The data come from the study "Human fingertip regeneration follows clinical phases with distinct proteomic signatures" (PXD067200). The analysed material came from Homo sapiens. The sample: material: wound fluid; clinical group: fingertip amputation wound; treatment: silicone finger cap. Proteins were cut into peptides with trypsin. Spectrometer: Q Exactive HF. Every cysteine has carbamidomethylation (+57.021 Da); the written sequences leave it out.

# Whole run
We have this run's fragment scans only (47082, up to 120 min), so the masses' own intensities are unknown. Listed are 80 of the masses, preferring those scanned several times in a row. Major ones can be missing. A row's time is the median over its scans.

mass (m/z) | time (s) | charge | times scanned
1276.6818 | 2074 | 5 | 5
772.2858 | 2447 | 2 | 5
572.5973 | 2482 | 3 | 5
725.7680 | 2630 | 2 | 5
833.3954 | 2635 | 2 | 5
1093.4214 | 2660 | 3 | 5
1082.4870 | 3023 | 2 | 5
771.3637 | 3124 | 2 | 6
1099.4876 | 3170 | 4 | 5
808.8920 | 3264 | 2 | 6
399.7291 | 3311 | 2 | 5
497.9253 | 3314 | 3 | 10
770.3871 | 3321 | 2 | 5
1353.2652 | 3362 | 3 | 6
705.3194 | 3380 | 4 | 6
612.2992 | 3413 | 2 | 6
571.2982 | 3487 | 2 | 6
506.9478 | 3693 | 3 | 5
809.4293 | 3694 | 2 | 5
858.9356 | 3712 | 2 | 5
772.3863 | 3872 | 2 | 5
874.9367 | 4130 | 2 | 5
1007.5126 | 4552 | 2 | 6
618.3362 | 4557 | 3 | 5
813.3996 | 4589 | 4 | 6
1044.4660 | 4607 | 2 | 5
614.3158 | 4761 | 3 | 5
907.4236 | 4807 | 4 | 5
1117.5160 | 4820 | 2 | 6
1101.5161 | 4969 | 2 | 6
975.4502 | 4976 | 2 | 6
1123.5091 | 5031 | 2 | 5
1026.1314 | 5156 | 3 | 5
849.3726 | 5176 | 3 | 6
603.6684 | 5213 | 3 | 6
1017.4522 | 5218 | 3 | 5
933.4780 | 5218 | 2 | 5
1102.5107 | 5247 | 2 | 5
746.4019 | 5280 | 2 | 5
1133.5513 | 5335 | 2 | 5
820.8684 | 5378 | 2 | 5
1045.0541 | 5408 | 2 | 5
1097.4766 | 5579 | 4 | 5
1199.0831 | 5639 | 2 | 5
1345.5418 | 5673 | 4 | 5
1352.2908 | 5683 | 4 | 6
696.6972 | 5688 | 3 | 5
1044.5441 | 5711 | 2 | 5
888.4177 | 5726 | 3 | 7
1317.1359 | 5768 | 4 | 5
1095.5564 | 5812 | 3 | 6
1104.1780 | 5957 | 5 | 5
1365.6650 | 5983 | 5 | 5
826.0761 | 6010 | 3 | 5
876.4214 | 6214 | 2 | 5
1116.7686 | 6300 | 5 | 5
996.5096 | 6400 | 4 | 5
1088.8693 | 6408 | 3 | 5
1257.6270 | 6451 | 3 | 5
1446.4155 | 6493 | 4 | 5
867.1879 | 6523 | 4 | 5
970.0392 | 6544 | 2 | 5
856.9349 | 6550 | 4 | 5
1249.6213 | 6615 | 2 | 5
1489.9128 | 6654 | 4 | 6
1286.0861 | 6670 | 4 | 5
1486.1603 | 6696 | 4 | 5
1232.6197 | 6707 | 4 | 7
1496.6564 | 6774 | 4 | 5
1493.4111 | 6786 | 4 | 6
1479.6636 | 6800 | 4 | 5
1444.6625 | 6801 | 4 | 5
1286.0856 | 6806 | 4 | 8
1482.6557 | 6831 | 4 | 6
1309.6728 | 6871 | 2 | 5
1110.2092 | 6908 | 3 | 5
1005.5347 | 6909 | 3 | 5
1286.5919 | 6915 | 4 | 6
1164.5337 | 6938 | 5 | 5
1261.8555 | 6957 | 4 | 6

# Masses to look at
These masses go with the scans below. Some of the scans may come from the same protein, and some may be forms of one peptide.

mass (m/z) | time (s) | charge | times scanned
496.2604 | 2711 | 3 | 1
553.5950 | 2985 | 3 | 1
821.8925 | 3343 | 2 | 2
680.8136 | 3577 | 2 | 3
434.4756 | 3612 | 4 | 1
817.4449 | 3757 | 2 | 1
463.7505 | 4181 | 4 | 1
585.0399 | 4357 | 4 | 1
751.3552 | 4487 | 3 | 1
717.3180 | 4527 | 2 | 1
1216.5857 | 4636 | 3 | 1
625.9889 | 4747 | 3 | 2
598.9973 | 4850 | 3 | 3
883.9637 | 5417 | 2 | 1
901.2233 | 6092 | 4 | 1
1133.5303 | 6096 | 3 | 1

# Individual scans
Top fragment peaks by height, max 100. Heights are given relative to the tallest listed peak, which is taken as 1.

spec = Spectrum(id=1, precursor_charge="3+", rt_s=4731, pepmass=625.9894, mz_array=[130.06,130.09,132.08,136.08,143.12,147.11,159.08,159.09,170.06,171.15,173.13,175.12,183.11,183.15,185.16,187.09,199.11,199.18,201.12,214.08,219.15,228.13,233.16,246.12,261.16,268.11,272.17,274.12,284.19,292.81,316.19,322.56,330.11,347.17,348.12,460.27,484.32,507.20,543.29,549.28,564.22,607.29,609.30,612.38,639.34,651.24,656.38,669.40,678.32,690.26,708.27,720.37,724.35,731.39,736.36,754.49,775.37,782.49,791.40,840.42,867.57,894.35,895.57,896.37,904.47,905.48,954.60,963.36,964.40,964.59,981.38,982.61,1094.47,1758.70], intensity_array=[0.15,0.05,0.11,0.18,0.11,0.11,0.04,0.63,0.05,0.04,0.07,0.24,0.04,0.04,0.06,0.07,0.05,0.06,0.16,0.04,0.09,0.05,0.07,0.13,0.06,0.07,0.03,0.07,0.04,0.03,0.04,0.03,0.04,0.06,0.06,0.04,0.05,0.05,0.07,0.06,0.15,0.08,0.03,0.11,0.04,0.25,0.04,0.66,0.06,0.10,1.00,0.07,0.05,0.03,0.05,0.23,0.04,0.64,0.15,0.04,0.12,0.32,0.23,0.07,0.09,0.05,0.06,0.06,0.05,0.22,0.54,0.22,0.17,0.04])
Peaks accounted for: 159.09 is imm(W), 173.13 is internal IS-CO, 175.12 is y1, 183.11 is internal IS-H2O, 201.12 is internal IS, 246.12 is internal SW-CO, 274.12 is internal SW, 284.19 is internal GII, 347.17 is y3, 484.32 is b4, 507.20 is y4, 564.22 is y5, 612.38 is b5, 651.24 is y6, 669.40 is b6, 690.26 is y7-H2O, 708.27 is y7, 754.49 is a7, 782.49 is b7, 867.57 is a8, 894.35 is y8, 895.57 is b8, 954.60 is a9, 963.36 is y9-H2O, 964.59 is b9-H2O, 981.38 is y9, 982.61 is b9, 1094.47 is y10
Call: RLTLQGIISWGSGCGDR
Probability: 99%

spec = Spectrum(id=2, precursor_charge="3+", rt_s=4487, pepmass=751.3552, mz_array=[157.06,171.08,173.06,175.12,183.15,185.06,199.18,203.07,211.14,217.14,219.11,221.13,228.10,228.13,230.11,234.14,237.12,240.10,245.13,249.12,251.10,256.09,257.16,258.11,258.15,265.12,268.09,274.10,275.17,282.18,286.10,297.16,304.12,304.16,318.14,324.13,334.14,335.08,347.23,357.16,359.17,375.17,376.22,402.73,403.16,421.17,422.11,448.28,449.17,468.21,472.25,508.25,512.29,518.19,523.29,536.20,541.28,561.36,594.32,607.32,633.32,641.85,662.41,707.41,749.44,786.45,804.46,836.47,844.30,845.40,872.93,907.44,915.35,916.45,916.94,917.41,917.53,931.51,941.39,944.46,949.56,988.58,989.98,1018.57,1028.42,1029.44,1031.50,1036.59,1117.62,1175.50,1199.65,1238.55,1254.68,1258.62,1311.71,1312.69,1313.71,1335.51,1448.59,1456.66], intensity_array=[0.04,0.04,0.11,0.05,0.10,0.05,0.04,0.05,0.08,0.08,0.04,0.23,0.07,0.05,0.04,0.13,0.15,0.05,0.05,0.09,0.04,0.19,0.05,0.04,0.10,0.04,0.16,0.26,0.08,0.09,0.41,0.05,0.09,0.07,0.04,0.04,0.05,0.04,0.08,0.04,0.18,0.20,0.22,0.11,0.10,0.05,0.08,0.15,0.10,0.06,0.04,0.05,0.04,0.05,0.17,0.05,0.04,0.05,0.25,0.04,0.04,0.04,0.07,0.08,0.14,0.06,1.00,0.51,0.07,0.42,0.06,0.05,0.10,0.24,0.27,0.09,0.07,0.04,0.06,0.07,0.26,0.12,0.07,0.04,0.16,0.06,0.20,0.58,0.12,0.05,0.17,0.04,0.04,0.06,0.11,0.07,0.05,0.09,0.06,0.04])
Peaks accounted for: no ion series assigned
Call: no confident match

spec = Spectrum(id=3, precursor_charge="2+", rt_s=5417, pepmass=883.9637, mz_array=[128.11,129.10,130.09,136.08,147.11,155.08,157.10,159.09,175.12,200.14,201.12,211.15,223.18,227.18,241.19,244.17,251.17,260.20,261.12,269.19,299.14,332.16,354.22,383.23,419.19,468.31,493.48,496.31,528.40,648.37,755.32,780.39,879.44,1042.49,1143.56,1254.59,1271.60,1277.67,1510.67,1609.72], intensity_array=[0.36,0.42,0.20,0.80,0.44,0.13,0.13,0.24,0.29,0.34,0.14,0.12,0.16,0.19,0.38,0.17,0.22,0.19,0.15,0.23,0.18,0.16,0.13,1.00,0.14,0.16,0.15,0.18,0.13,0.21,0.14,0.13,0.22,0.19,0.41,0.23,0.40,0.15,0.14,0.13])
Peaks accounted for: 128.11 is a1, 129.10 is y1-H2O, 130.09 is y1-NH3, 136.08 is imm(Y), 147.11 is y1, 155.08 is internal GP, 241.19 is a2, 251.17 is b2-H2O, 260.20 is y2, 269.19 is b2, 332.16 is internal PAY, 383.23 is b3, 468.31 is a4, 496.31 is b4, 648.37 is y6, 879.44 is y8, 1042.49 is y9, 1143.56 is y10, 1254.59 is y11-NH3, 1271.60 is y11
Call: (ac)-LLNIQTYCAGPAYLK
Probability: 80%
Other candidates: none of these, 20%

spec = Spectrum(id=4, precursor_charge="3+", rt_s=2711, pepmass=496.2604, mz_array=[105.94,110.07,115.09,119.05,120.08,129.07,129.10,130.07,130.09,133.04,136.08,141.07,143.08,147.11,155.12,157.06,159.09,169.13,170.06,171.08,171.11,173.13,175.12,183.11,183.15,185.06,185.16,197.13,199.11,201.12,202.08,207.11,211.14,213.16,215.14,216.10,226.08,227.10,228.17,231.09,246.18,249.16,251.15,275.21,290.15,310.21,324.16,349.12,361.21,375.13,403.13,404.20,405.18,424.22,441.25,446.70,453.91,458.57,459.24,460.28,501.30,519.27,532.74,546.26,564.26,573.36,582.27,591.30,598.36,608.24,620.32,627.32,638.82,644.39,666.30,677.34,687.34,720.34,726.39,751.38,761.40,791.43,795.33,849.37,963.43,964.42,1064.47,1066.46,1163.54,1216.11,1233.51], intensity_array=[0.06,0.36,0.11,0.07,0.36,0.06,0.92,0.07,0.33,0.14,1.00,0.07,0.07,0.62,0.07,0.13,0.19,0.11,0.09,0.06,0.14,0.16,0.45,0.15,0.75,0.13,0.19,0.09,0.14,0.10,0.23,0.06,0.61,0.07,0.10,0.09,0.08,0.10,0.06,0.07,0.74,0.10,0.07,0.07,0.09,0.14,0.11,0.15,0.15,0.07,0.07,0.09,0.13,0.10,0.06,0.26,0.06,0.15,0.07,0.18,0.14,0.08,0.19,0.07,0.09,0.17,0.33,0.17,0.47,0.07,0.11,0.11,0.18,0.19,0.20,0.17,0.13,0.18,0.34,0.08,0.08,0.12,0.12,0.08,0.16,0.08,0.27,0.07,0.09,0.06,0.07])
Peaks accounted for: 133.04 is imm(C(cam)), 175.12 is y1, 183.15 is a2, 211.14 is b2, 310.21 is internal PLV, 458.57 is y11³⁺, 532.74 is y8²⁺, 582.27 is y9²⁺, 591.30 is y4, 638.82 is y10²⁺, 687.34 is y11²⁺, 720.34 is y5, 963.43 is y7, 1064.47 is y8, 1163.54 is y9
Call: IPLVTNEECQKR
Probability: 99%

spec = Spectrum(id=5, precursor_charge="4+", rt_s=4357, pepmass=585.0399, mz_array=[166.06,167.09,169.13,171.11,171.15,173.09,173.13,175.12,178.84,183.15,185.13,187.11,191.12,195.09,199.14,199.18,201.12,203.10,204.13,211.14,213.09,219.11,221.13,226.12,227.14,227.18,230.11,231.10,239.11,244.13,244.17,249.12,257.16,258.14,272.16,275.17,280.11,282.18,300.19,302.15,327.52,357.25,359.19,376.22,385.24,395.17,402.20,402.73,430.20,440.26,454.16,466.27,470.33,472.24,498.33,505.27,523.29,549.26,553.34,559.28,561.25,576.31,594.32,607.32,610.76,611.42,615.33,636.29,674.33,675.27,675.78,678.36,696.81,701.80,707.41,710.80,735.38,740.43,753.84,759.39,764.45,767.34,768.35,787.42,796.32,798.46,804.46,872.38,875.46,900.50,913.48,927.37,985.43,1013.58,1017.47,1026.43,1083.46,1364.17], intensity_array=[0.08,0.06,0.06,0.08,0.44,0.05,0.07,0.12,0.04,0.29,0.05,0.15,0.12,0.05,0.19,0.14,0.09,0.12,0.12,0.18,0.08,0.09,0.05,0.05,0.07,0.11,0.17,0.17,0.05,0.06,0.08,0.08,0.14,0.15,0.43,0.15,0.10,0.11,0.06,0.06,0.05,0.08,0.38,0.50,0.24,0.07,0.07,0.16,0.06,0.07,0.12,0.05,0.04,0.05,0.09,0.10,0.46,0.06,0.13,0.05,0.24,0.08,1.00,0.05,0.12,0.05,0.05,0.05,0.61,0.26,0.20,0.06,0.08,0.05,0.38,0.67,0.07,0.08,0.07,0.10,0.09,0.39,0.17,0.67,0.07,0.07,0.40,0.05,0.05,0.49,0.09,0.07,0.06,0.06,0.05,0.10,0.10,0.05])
Peaks accounted for: 167.09 is internal GH-CO, 183.15 is internal LP-CO, 185.13 is internal AL, 191.12 is internal AF-CO, 195.09 is internal GH, 211.14 is internal LP, 219.11 is internal AF, 221.13 is internal TF-CO, 230.11 is internal TQ, 249.12 is internal TF, 257.16 is y2-H2O, 258.14 is y2-NH3, 275.17 is y2, 282.18 is internal ALP, 359.19 is y3-NH3, 376.22 is y3, 395.17 is internal GHEA, 402.20 is b4, 402.73 is y7²⁺, 505.27 is y4-H2O, 523.29 is y4, 549.26 is b5, 576.31 is y5-H2O, 594.32 is y5, 610.76 is b11²⁺, 636.29 is b6, 701.80 is b13-H2O²⁺, 707.41 is y6, 710.80 is b13²⁺, 767.34 is b14²⁺, 796.32 is b7, 804.46 is y7, 900.50 is y8-NH3, 927.37 is b8, 1026.43 is b9, 1083.46 is b10
Call: KGDTFSCMVGHEALPLAFTQK
Probability: 99%

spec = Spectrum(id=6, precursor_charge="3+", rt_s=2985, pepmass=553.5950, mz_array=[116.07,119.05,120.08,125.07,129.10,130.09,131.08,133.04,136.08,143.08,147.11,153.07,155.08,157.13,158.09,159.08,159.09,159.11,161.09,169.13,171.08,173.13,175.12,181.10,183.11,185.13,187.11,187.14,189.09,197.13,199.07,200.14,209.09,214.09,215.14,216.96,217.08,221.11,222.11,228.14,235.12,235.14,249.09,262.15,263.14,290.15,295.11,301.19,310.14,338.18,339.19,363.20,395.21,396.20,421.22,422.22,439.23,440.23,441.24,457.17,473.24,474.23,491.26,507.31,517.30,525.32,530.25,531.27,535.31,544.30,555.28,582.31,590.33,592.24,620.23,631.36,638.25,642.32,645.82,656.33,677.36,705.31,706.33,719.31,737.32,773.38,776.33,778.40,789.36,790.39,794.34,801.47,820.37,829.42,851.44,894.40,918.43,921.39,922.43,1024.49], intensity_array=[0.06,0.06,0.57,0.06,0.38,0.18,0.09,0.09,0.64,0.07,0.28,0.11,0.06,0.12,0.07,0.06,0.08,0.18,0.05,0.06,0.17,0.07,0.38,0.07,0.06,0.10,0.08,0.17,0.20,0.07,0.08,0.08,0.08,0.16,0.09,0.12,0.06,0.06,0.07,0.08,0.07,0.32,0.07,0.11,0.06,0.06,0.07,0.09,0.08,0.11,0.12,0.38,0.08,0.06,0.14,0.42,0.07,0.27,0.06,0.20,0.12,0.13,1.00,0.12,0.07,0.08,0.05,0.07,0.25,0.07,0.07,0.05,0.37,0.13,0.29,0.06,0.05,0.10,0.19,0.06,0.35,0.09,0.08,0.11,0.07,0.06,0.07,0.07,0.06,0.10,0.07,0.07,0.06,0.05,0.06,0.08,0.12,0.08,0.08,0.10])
Peaks accounted for: 136.08 is imm(Y), 158.09 is y1-NH3, 175.12 is y1, 209.09 is b2-H2O, 262.15 is y2, 310.14 is b3-H2O, 339.19 is y6²⁺, 363.20 is y3, 457.17 is b4-H2O, 473.24 is y4-H2O, 474.23 is y4-NH3, 491.26 is y4, 590.33 is y5, 620.23 is b5-H2O, 638.25 is b5, 677.36 is y6, 719.31 is b6-H2O, 737.32 is b6, 776.33 is b7-H2O, 778.40 is y7, 794.34 is b7
Call: EPTM(ox)YVGSTSVQTSR
Probability: 99%

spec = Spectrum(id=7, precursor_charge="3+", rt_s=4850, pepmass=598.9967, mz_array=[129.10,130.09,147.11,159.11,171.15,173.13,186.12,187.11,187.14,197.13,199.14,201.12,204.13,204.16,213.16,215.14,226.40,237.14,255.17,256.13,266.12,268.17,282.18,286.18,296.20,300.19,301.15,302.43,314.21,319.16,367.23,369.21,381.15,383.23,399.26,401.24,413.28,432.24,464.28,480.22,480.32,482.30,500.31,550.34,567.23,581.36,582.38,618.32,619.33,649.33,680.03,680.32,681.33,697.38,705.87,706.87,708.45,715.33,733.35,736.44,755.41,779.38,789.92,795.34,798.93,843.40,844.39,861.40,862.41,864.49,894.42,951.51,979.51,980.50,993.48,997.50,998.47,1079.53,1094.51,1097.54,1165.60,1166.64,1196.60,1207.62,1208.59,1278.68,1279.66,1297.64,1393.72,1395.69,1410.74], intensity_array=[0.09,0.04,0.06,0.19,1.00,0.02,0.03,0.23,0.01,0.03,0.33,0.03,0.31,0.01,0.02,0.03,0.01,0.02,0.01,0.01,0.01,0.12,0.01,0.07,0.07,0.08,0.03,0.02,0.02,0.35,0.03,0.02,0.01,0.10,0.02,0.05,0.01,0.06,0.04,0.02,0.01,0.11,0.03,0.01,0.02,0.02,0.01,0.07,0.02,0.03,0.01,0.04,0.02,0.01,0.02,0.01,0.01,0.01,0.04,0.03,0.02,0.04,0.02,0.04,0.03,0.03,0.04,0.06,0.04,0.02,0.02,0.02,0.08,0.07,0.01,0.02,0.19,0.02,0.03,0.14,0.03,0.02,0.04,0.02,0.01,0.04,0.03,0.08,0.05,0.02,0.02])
Peaks accounted for: no ion series assigned
Call: no reliable match

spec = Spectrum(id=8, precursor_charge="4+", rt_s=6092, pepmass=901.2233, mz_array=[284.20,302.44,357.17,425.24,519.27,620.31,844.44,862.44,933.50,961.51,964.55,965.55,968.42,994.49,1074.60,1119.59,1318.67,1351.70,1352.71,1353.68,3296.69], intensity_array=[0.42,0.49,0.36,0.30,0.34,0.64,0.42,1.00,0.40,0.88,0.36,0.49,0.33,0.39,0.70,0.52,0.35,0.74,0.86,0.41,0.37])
Peaks accounted for: 519.27 is y4, 620.31 is y5, 844.44 is y7-H2O, 862.44 is y7, 961.51 is y8, 994.49 is b18²⁺, 1074.60 is y9, 1119.59 is b30³⁺, 1351.70 is b12, 1352.71 is b12 isotope
Call: SGNTFRPEVHLLPPPSEELALNELVT(fo)LTCLAR
Probability: 40%
Other candidates: none of these, 60%

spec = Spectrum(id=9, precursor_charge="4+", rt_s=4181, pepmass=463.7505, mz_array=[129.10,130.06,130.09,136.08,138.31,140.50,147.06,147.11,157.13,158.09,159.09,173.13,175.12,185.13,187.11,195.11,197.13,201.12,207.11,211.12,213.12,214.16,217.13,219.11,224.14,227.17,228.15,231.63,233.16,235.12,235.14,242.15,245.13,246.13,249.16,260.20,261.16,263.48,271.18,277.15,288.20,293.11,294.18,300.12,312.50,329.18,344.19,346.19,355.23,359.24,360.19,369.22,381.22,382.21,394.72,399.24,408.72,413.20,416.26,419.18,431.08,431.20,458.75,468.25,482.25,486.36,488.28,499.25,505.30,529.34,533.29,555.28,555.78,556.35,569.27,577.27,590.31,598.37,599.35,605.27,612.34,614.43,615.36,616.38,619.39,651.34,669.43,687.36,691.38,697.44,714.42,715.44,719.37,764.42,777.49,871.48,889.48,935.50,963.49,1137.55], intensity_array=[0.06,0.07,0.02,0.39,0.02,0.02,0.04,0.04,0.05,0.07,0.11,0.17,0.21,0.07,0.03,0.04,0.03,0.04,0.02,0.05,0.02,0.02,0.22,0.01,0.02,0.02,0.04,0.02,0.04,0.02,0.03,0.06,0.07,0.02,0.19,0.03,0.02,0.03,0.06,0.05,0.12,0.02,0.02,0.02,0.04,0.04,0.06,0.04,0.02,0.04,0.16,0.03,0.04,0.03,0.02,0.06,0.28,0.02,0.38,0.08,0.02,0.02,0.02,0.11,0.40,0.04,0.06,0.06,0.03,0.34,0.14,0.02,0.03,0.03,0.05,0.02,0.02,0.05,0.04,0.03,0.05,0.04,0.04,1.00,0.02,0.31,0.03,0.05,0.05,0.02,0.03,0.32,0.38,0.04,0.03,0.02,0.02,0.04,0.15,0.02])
Peaks accounted for: no ion series assigned
Call: unknown

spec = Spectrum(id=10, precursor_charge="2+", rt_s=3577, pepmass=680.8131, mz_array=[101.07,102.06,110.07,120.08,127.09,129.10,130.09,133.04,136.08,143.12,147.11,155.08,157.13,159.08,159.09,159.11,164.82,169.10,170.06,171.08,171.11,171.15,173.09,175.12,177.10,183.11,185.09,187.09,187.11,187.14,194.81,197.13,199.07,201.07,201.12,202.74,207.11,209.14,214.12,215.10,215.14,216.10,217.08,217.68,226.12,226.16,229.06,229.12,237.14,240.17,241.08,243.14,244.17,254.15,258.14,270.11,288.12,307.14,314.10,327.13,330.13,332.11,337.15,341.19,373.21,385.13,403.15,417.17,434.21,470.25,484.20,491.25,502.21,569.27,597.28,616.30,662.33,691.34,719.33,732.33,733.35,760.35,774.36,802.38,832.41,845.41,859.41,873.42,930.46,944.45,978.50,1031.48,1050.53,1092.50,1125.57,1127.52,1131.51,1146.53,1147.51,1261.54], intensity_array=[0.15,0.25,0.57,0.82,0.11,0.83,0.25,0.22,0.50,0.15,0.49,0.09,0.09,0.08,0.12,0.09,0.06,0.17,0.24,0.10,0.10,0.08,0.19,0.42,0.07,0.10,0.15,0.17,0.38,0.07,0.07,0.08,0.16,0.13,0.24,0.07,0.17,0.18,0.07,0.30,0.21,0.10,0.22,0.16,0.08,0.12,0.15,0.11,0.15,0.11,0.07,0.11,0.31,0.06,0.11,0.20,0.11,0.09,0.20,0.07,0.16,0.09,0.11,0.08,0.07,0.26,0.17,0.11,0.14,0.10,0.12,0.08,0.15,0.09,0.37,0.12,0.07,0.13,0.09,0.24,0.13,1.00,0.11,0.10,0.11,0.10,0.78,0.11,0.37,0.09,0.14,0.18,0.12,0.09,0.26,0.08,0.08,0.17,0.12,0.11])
Peaks accounted for: 133.04 is imm(C(cam)), 136.08 is imm(Y), 175.12 is y1, 187.11 is a2, 215.10 is b2, 270.11 is internal DTA-H2O, 288.12 is internal DTA, 330.13 is b3, 434.21 is y3, 484.20 is b5-H2O, 502.21 is b5, 597.28 is y4, 760.35 is y5, 859.41 is y6, 930.46 is y7, 1031.48 is y8, 1146.53 is y9
Call: AE(me)DTAVYYCVR
Probability: 90%

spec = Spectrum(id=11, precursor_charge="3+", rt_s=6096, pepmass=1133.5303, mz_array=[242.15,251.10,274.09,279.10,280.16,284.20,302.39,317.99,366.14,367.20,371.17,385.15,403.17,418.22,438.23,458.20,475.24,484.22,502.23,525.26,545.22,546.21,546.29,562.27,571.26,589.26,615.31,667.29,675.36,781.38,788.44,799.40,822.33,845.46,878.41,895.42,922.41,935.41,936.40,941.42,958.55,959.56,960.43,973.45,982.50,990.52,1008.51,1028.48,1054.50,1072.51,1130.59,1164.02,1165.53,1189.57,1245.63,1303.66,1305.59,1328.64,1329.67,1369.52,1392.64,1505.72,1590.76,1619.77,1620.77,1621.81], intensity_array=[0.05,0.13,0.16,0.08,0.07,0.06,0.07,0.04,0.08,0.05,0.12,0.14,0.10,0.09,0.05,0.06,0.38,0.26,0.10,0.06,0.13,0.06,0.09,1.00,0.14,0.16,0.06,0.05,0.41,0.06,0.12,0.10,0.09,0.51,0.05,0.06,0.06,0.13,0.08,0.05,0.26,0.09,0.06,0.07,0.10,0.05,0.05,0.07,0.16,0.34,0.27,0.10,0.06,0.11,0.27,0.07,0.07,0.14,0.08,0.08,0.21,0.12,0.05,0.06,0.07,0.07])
Peaks accounted for: 251.10 is internal DY-CO, 279.10 is internal DY, 371.17 is internal PIC, 385.15 is b4-H2O, 403.17 is b4, 418.22 is y3, 438.23 is b5-CH4SO, 475.24 is y4, 484.22 is b5-H2O, 502.23 is b5, 525.26 is b6-CH4SO, 562.27 is y5, 571.26 is b6-H2O, 589.26 is b6, 675.36 is y6, 781.38 is b8-H2O, 788.44 is y7, 799.40 is b8, 845.46 is y8, 941.42 is b9-H2O, 958.55 is y9, 1008.51 is b10-CH4SO, 1054.50 is b10-H2O, 1072.51 is b10, 1130.59 is y11, 1164.02 is y22²⁺, 1245.63 is y12, 1392.64 is y13, 1505.72 is y14, 1619.77 is y15, 1620.77 is y15 isotope
Call: M(ox)GPTVSPICLPGTSSDYNLM(ox)DGDLGLISGWGR
Probability: 99%

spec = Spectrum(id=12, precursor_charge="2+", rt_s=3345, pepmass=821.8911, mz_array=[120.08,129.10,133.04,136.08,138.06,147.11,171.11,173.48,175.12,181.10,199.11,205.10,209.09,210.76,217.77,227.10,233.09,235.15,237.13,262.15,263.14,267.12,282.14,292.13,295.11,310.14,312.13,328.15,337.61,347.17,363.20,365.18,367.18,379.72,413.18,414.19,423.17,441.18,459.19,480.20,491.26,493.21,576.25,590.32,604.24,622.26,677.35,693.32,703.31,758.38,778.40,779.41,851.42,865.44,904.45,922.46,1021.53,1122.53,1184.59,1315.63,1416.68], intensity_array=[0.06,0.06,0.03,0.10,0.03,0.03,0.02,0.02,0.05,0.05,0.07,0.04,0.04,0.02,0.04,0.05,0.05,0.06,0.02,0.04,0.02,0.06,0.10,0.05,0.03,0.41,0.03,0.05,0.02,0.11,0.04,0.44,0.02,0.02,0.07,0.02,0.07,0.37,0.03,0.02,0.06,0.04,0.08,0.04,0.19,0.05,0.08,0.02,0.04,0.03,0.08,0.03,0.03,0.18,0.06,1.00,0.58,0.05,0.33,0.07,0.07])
Against scan 6, the neutral mass is about 16.00 Da lighter. Recurring here: that scan's y1, y2, y3, y4, y5, y6 and y7. Moved by the same mass: scan 6's b5 to 622.26.
Peaks accounted for: 136.08 is imm(Y), 175.12 is y1, 199.11 is a2, 205.10 is internal TM-CO, 209.09 is b2-H2O, 227.10 is b2, 233.09 is internal TM, 235.15 is internal YV-CO, 262.15 is y2, 263.14 is internal YV, 267.12 is internal MY-CO, 295.11 is internal MY, 310.14 is b3-H2O, 328.15 is b3, 363.20 is y3, 441.18 is b4-H2O, 459.19 is b4, 491.26 is y4, 493.21 is internal PTMY, 590.32 is y5, 604.24 is b5-H2O, 622.26 is b5, 677.35 is y6, 703.31 is b6-H2O, 778.40 is y7, 865.44 is y8, 904.45 is y9-H2O, 922.46 is y9, 1021.53 is y10, 1184.59 is y11, 1315.63 is y12, 1416.68 is y13
Call: EPTMYVGSTSVQTSR
Probability: 99%

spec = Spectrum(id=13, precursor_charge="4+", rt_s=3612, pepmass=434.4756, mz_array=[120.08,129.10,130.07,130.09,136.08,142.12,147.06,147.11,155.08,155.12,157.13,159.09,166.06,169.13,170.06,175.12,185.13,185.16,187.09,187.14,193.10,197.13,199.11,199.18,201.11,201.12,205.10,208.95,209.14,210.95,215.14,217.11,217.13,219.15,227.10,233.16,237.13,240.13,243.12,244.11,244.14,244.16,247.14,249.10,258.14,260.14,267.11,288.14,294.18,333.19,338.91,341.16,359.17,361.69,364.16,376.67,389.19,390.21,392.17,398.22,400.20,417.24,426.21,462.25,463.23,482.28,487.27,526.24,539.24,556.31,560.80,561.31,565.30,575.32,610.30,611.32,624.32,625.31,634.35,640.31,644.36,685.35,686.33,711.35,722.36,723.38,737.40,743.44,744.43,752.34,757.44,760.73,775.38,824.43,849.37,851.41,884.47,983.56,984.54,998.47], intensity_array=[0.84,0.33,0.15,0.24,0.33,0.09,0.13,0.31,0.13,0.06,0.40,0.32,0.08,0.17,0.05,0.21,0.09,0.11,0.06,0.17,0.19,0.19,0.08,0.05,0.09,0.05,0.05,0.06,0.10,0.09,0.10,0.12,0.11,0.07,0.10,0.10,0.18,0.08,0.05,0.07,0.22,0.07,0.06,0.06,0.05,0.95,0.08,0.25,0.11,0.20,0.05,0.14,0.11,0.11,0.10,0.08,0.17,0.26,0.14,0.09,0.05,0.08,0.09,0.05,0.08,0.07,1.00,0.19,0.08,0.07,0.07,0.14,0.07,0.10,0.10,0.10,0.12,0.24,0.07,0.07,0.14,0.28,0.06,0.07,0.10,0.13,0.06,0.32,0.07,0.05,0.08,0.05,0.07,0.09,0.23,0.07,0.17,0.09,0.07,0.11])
Peaks accounted for: 120.08 is imm(F), 129.10 is y1-H2O, 130.09 is y1-NH3, 147.06 is a1, 147.11 is y1, 159.09 is imm(W), 244.14 is y4²⁺, 260.14 is a2, 288.14 is b2, 333.19 is y2, 341.16 is internal PGW, 364.16 is internal PEH, 376.67 is b6²⁺, 389.19 is b3, 390.21 is y3, 398.22 is internal FIH, 426.21 is b7²⁺, 487.27 is y4, 560.80 is y9²⁺, 624.32 is y5, 723.38 is internal PEHVFI, 737.40 is y6, 752.34 is b6, 851.41 is b7, 884.47 is y7, 983.56 is y8, 998.47 is b8
Call: (carb)-MLTPEHVFIHPGWK
Probability: 85%
Other candidates: none of these, 15%

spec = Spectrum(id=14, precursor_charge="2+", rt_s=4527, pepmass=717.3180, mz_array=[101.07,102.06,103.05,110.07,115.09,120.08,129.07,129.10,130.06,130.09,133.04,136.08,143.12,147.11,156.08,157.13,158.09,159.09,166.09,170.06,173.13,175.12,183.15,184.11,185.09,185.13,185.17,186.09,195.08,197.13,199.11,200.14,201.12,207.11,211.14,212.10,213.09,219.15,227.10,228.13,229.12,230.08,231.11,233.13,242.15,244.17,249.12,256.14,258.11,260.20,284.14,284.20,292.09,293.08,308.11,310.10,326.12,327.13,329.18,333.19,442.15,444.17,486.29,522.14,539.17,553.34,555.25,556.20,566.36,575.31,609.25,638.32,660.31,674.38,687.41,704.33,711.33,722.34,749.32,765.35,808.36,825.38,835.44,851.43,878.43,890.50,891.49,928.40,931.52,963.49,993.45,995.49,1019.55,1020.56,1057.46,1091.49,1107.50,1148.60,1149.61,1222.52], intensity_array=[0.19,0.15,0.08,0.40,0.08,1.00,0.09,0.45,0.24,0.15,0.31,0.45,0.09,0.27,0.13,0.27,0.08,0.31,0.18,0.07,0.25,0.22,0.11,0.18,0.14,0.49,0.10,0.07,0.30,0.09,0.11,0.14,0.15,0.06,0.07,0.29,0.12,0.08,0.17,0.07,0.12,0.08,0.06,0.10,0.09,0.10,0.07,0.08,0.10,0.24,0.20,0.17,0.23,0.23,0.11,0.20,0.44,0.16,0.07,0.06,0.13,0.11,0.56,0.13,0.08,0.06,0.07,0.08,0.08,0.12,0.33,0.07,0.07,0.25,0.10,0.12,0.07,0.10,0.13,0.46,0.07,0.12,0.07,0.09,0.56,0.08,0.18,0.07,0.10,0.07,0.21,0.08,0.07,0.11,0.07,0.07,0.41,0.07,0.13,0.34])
Peaks accounted for: 120.08 is imm(F), 133.04 is imm(C(cam)), 159.09 is imm(W), 166.09 is y1, 184.11 is a2, 195.08 is b2-NH3, 212.10 is b2, 308.11 is y2-H2O, 310.10 is b3-NH3, 326.12 is y2, 327.13 is b3, 442.15 is internal PDND, 444.17 is internal PWC, 539.17 is b5-NH3, 556.20 is b5, 609.25 is y4, 711.33 is internal PDNDIR, 765.35 is y5, 808.36 is b7-NH3, 825.38 is b7, 878.43 is y6, 993.45 is y7, 1091.49 is b9-NH3, 1107.50 is y8, 1222.52 is y9
Call: NPDNDIRPWCF
Probability: 99%

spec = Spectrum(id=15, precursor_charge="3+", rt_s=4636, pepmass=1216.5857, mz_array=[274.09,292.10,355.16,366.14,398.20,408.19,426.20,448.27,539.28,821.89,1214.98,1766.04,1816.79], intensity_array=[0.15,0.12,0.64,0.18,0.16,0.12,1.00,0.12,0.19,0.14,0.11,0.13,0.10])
Peaks accounted for: 355.16 is b3, 398.20 is a4, 408.19 is b4-H2O, 426.20 is b4
Call: EQPAHREVQAEAGASATLSCEVAQAQTEVTWYK with an M+2 precursor
Probability: 55%
Other candidates: none of these, 45%

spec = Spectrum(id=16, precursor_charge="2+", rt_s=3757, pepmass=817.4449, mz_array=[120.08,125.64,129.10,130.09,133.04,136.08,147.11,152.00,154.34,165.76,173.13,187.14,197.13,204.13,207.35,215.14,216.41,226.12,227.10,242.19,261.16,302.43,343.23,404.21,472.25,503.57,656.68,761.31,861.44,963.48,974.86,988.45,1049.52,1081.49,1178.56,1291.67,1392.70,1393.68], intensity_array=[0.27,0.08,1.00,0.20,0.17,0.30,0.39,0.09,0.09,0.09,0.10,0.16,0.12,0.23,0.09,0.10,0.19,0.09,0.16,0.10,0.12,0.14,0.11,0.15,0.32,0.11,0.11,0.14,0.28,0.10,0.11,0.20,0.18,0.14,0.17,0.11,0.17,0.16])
Peaks accounted for: 120.08 is imm(F), 129.10 is y1-H2O, 130.09 is y1-NH3, 147.11 is y1, 204.13 is y2, 242.19 is b2, 343.23 is b3, 404.21 is y4, 861.44 is y8, 1049.52 is y10, 1178.56 is y11, 1291.67 is y12, 1392.70 is y13
Call: KLTIESTPFNVAEGK
Probability: 99%

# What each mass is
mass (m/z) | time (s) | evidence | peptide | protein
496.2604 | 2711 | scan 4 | IPLVTNEECQKR | KLKB1 (or a close relative)
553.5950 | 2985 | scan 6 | EPTM(ox)YVGSTSVQTSR | C1S
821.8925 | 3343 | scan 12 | EPTMYVGSTSVQTSR | C1S
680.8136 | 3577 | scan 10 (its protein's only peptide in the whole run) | AE(me)DTAVYYCVR | IGHV3-35 (rests on one peptide)
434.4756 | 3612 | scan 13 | (carb)-MLTPEHVFIHPGWK | C1S
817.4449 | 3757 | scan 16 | KLTIESTPFNVAEGK | CEACAM6 (or a close relative)
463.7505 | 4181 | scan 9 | unlabelled | -
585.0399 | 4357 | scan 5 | KGDTFSCMVGHEALPLAFTQK | IGHA1
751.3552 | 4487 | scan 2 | unlabelled | -
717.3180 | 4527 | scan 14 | NPDNDIRPWCF | F12
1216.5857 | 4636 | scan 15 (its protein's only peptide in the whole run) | EQPAHREVQAEAGASATLSCEVAQAQTEVTWYK with an M+2 precursor (uncertain) | OBSCN, if the peptide is right (rests on one peptide)
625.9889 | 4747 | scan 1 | RLTLQGIISWGSGCGDR | F12
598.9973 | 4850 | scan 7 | unlabelled | -
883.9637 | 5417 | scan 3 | (ac)-LLNIQTYCAGPAYLK (uncertain) | CPN2, if the peptide is right
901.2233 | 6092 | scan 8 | SGNTFRPEVHLLPPPSEELALNELVT(fo)LTCLAR (only a guess) | IGHA1 (or a close relative), if the peptide is right
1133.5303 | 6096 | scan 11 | M(ox)GPTVSPICLPGTSSDYNLM(ox)DGDLGLISGWGR | C1S

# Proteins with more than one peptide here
- Scans 1 and 14: 2 peptides of Coagulation factor XII (F12, P00748). These scans cover residues 268-278 and 577-593 of its 615 residues.
- Scans 6, 11, 12 and 13: 3 peptides of Complement C1s subcomponent (C1S, P09871). These scans cover residues 482-496, 502-515 and 541-572 of its 688 residues.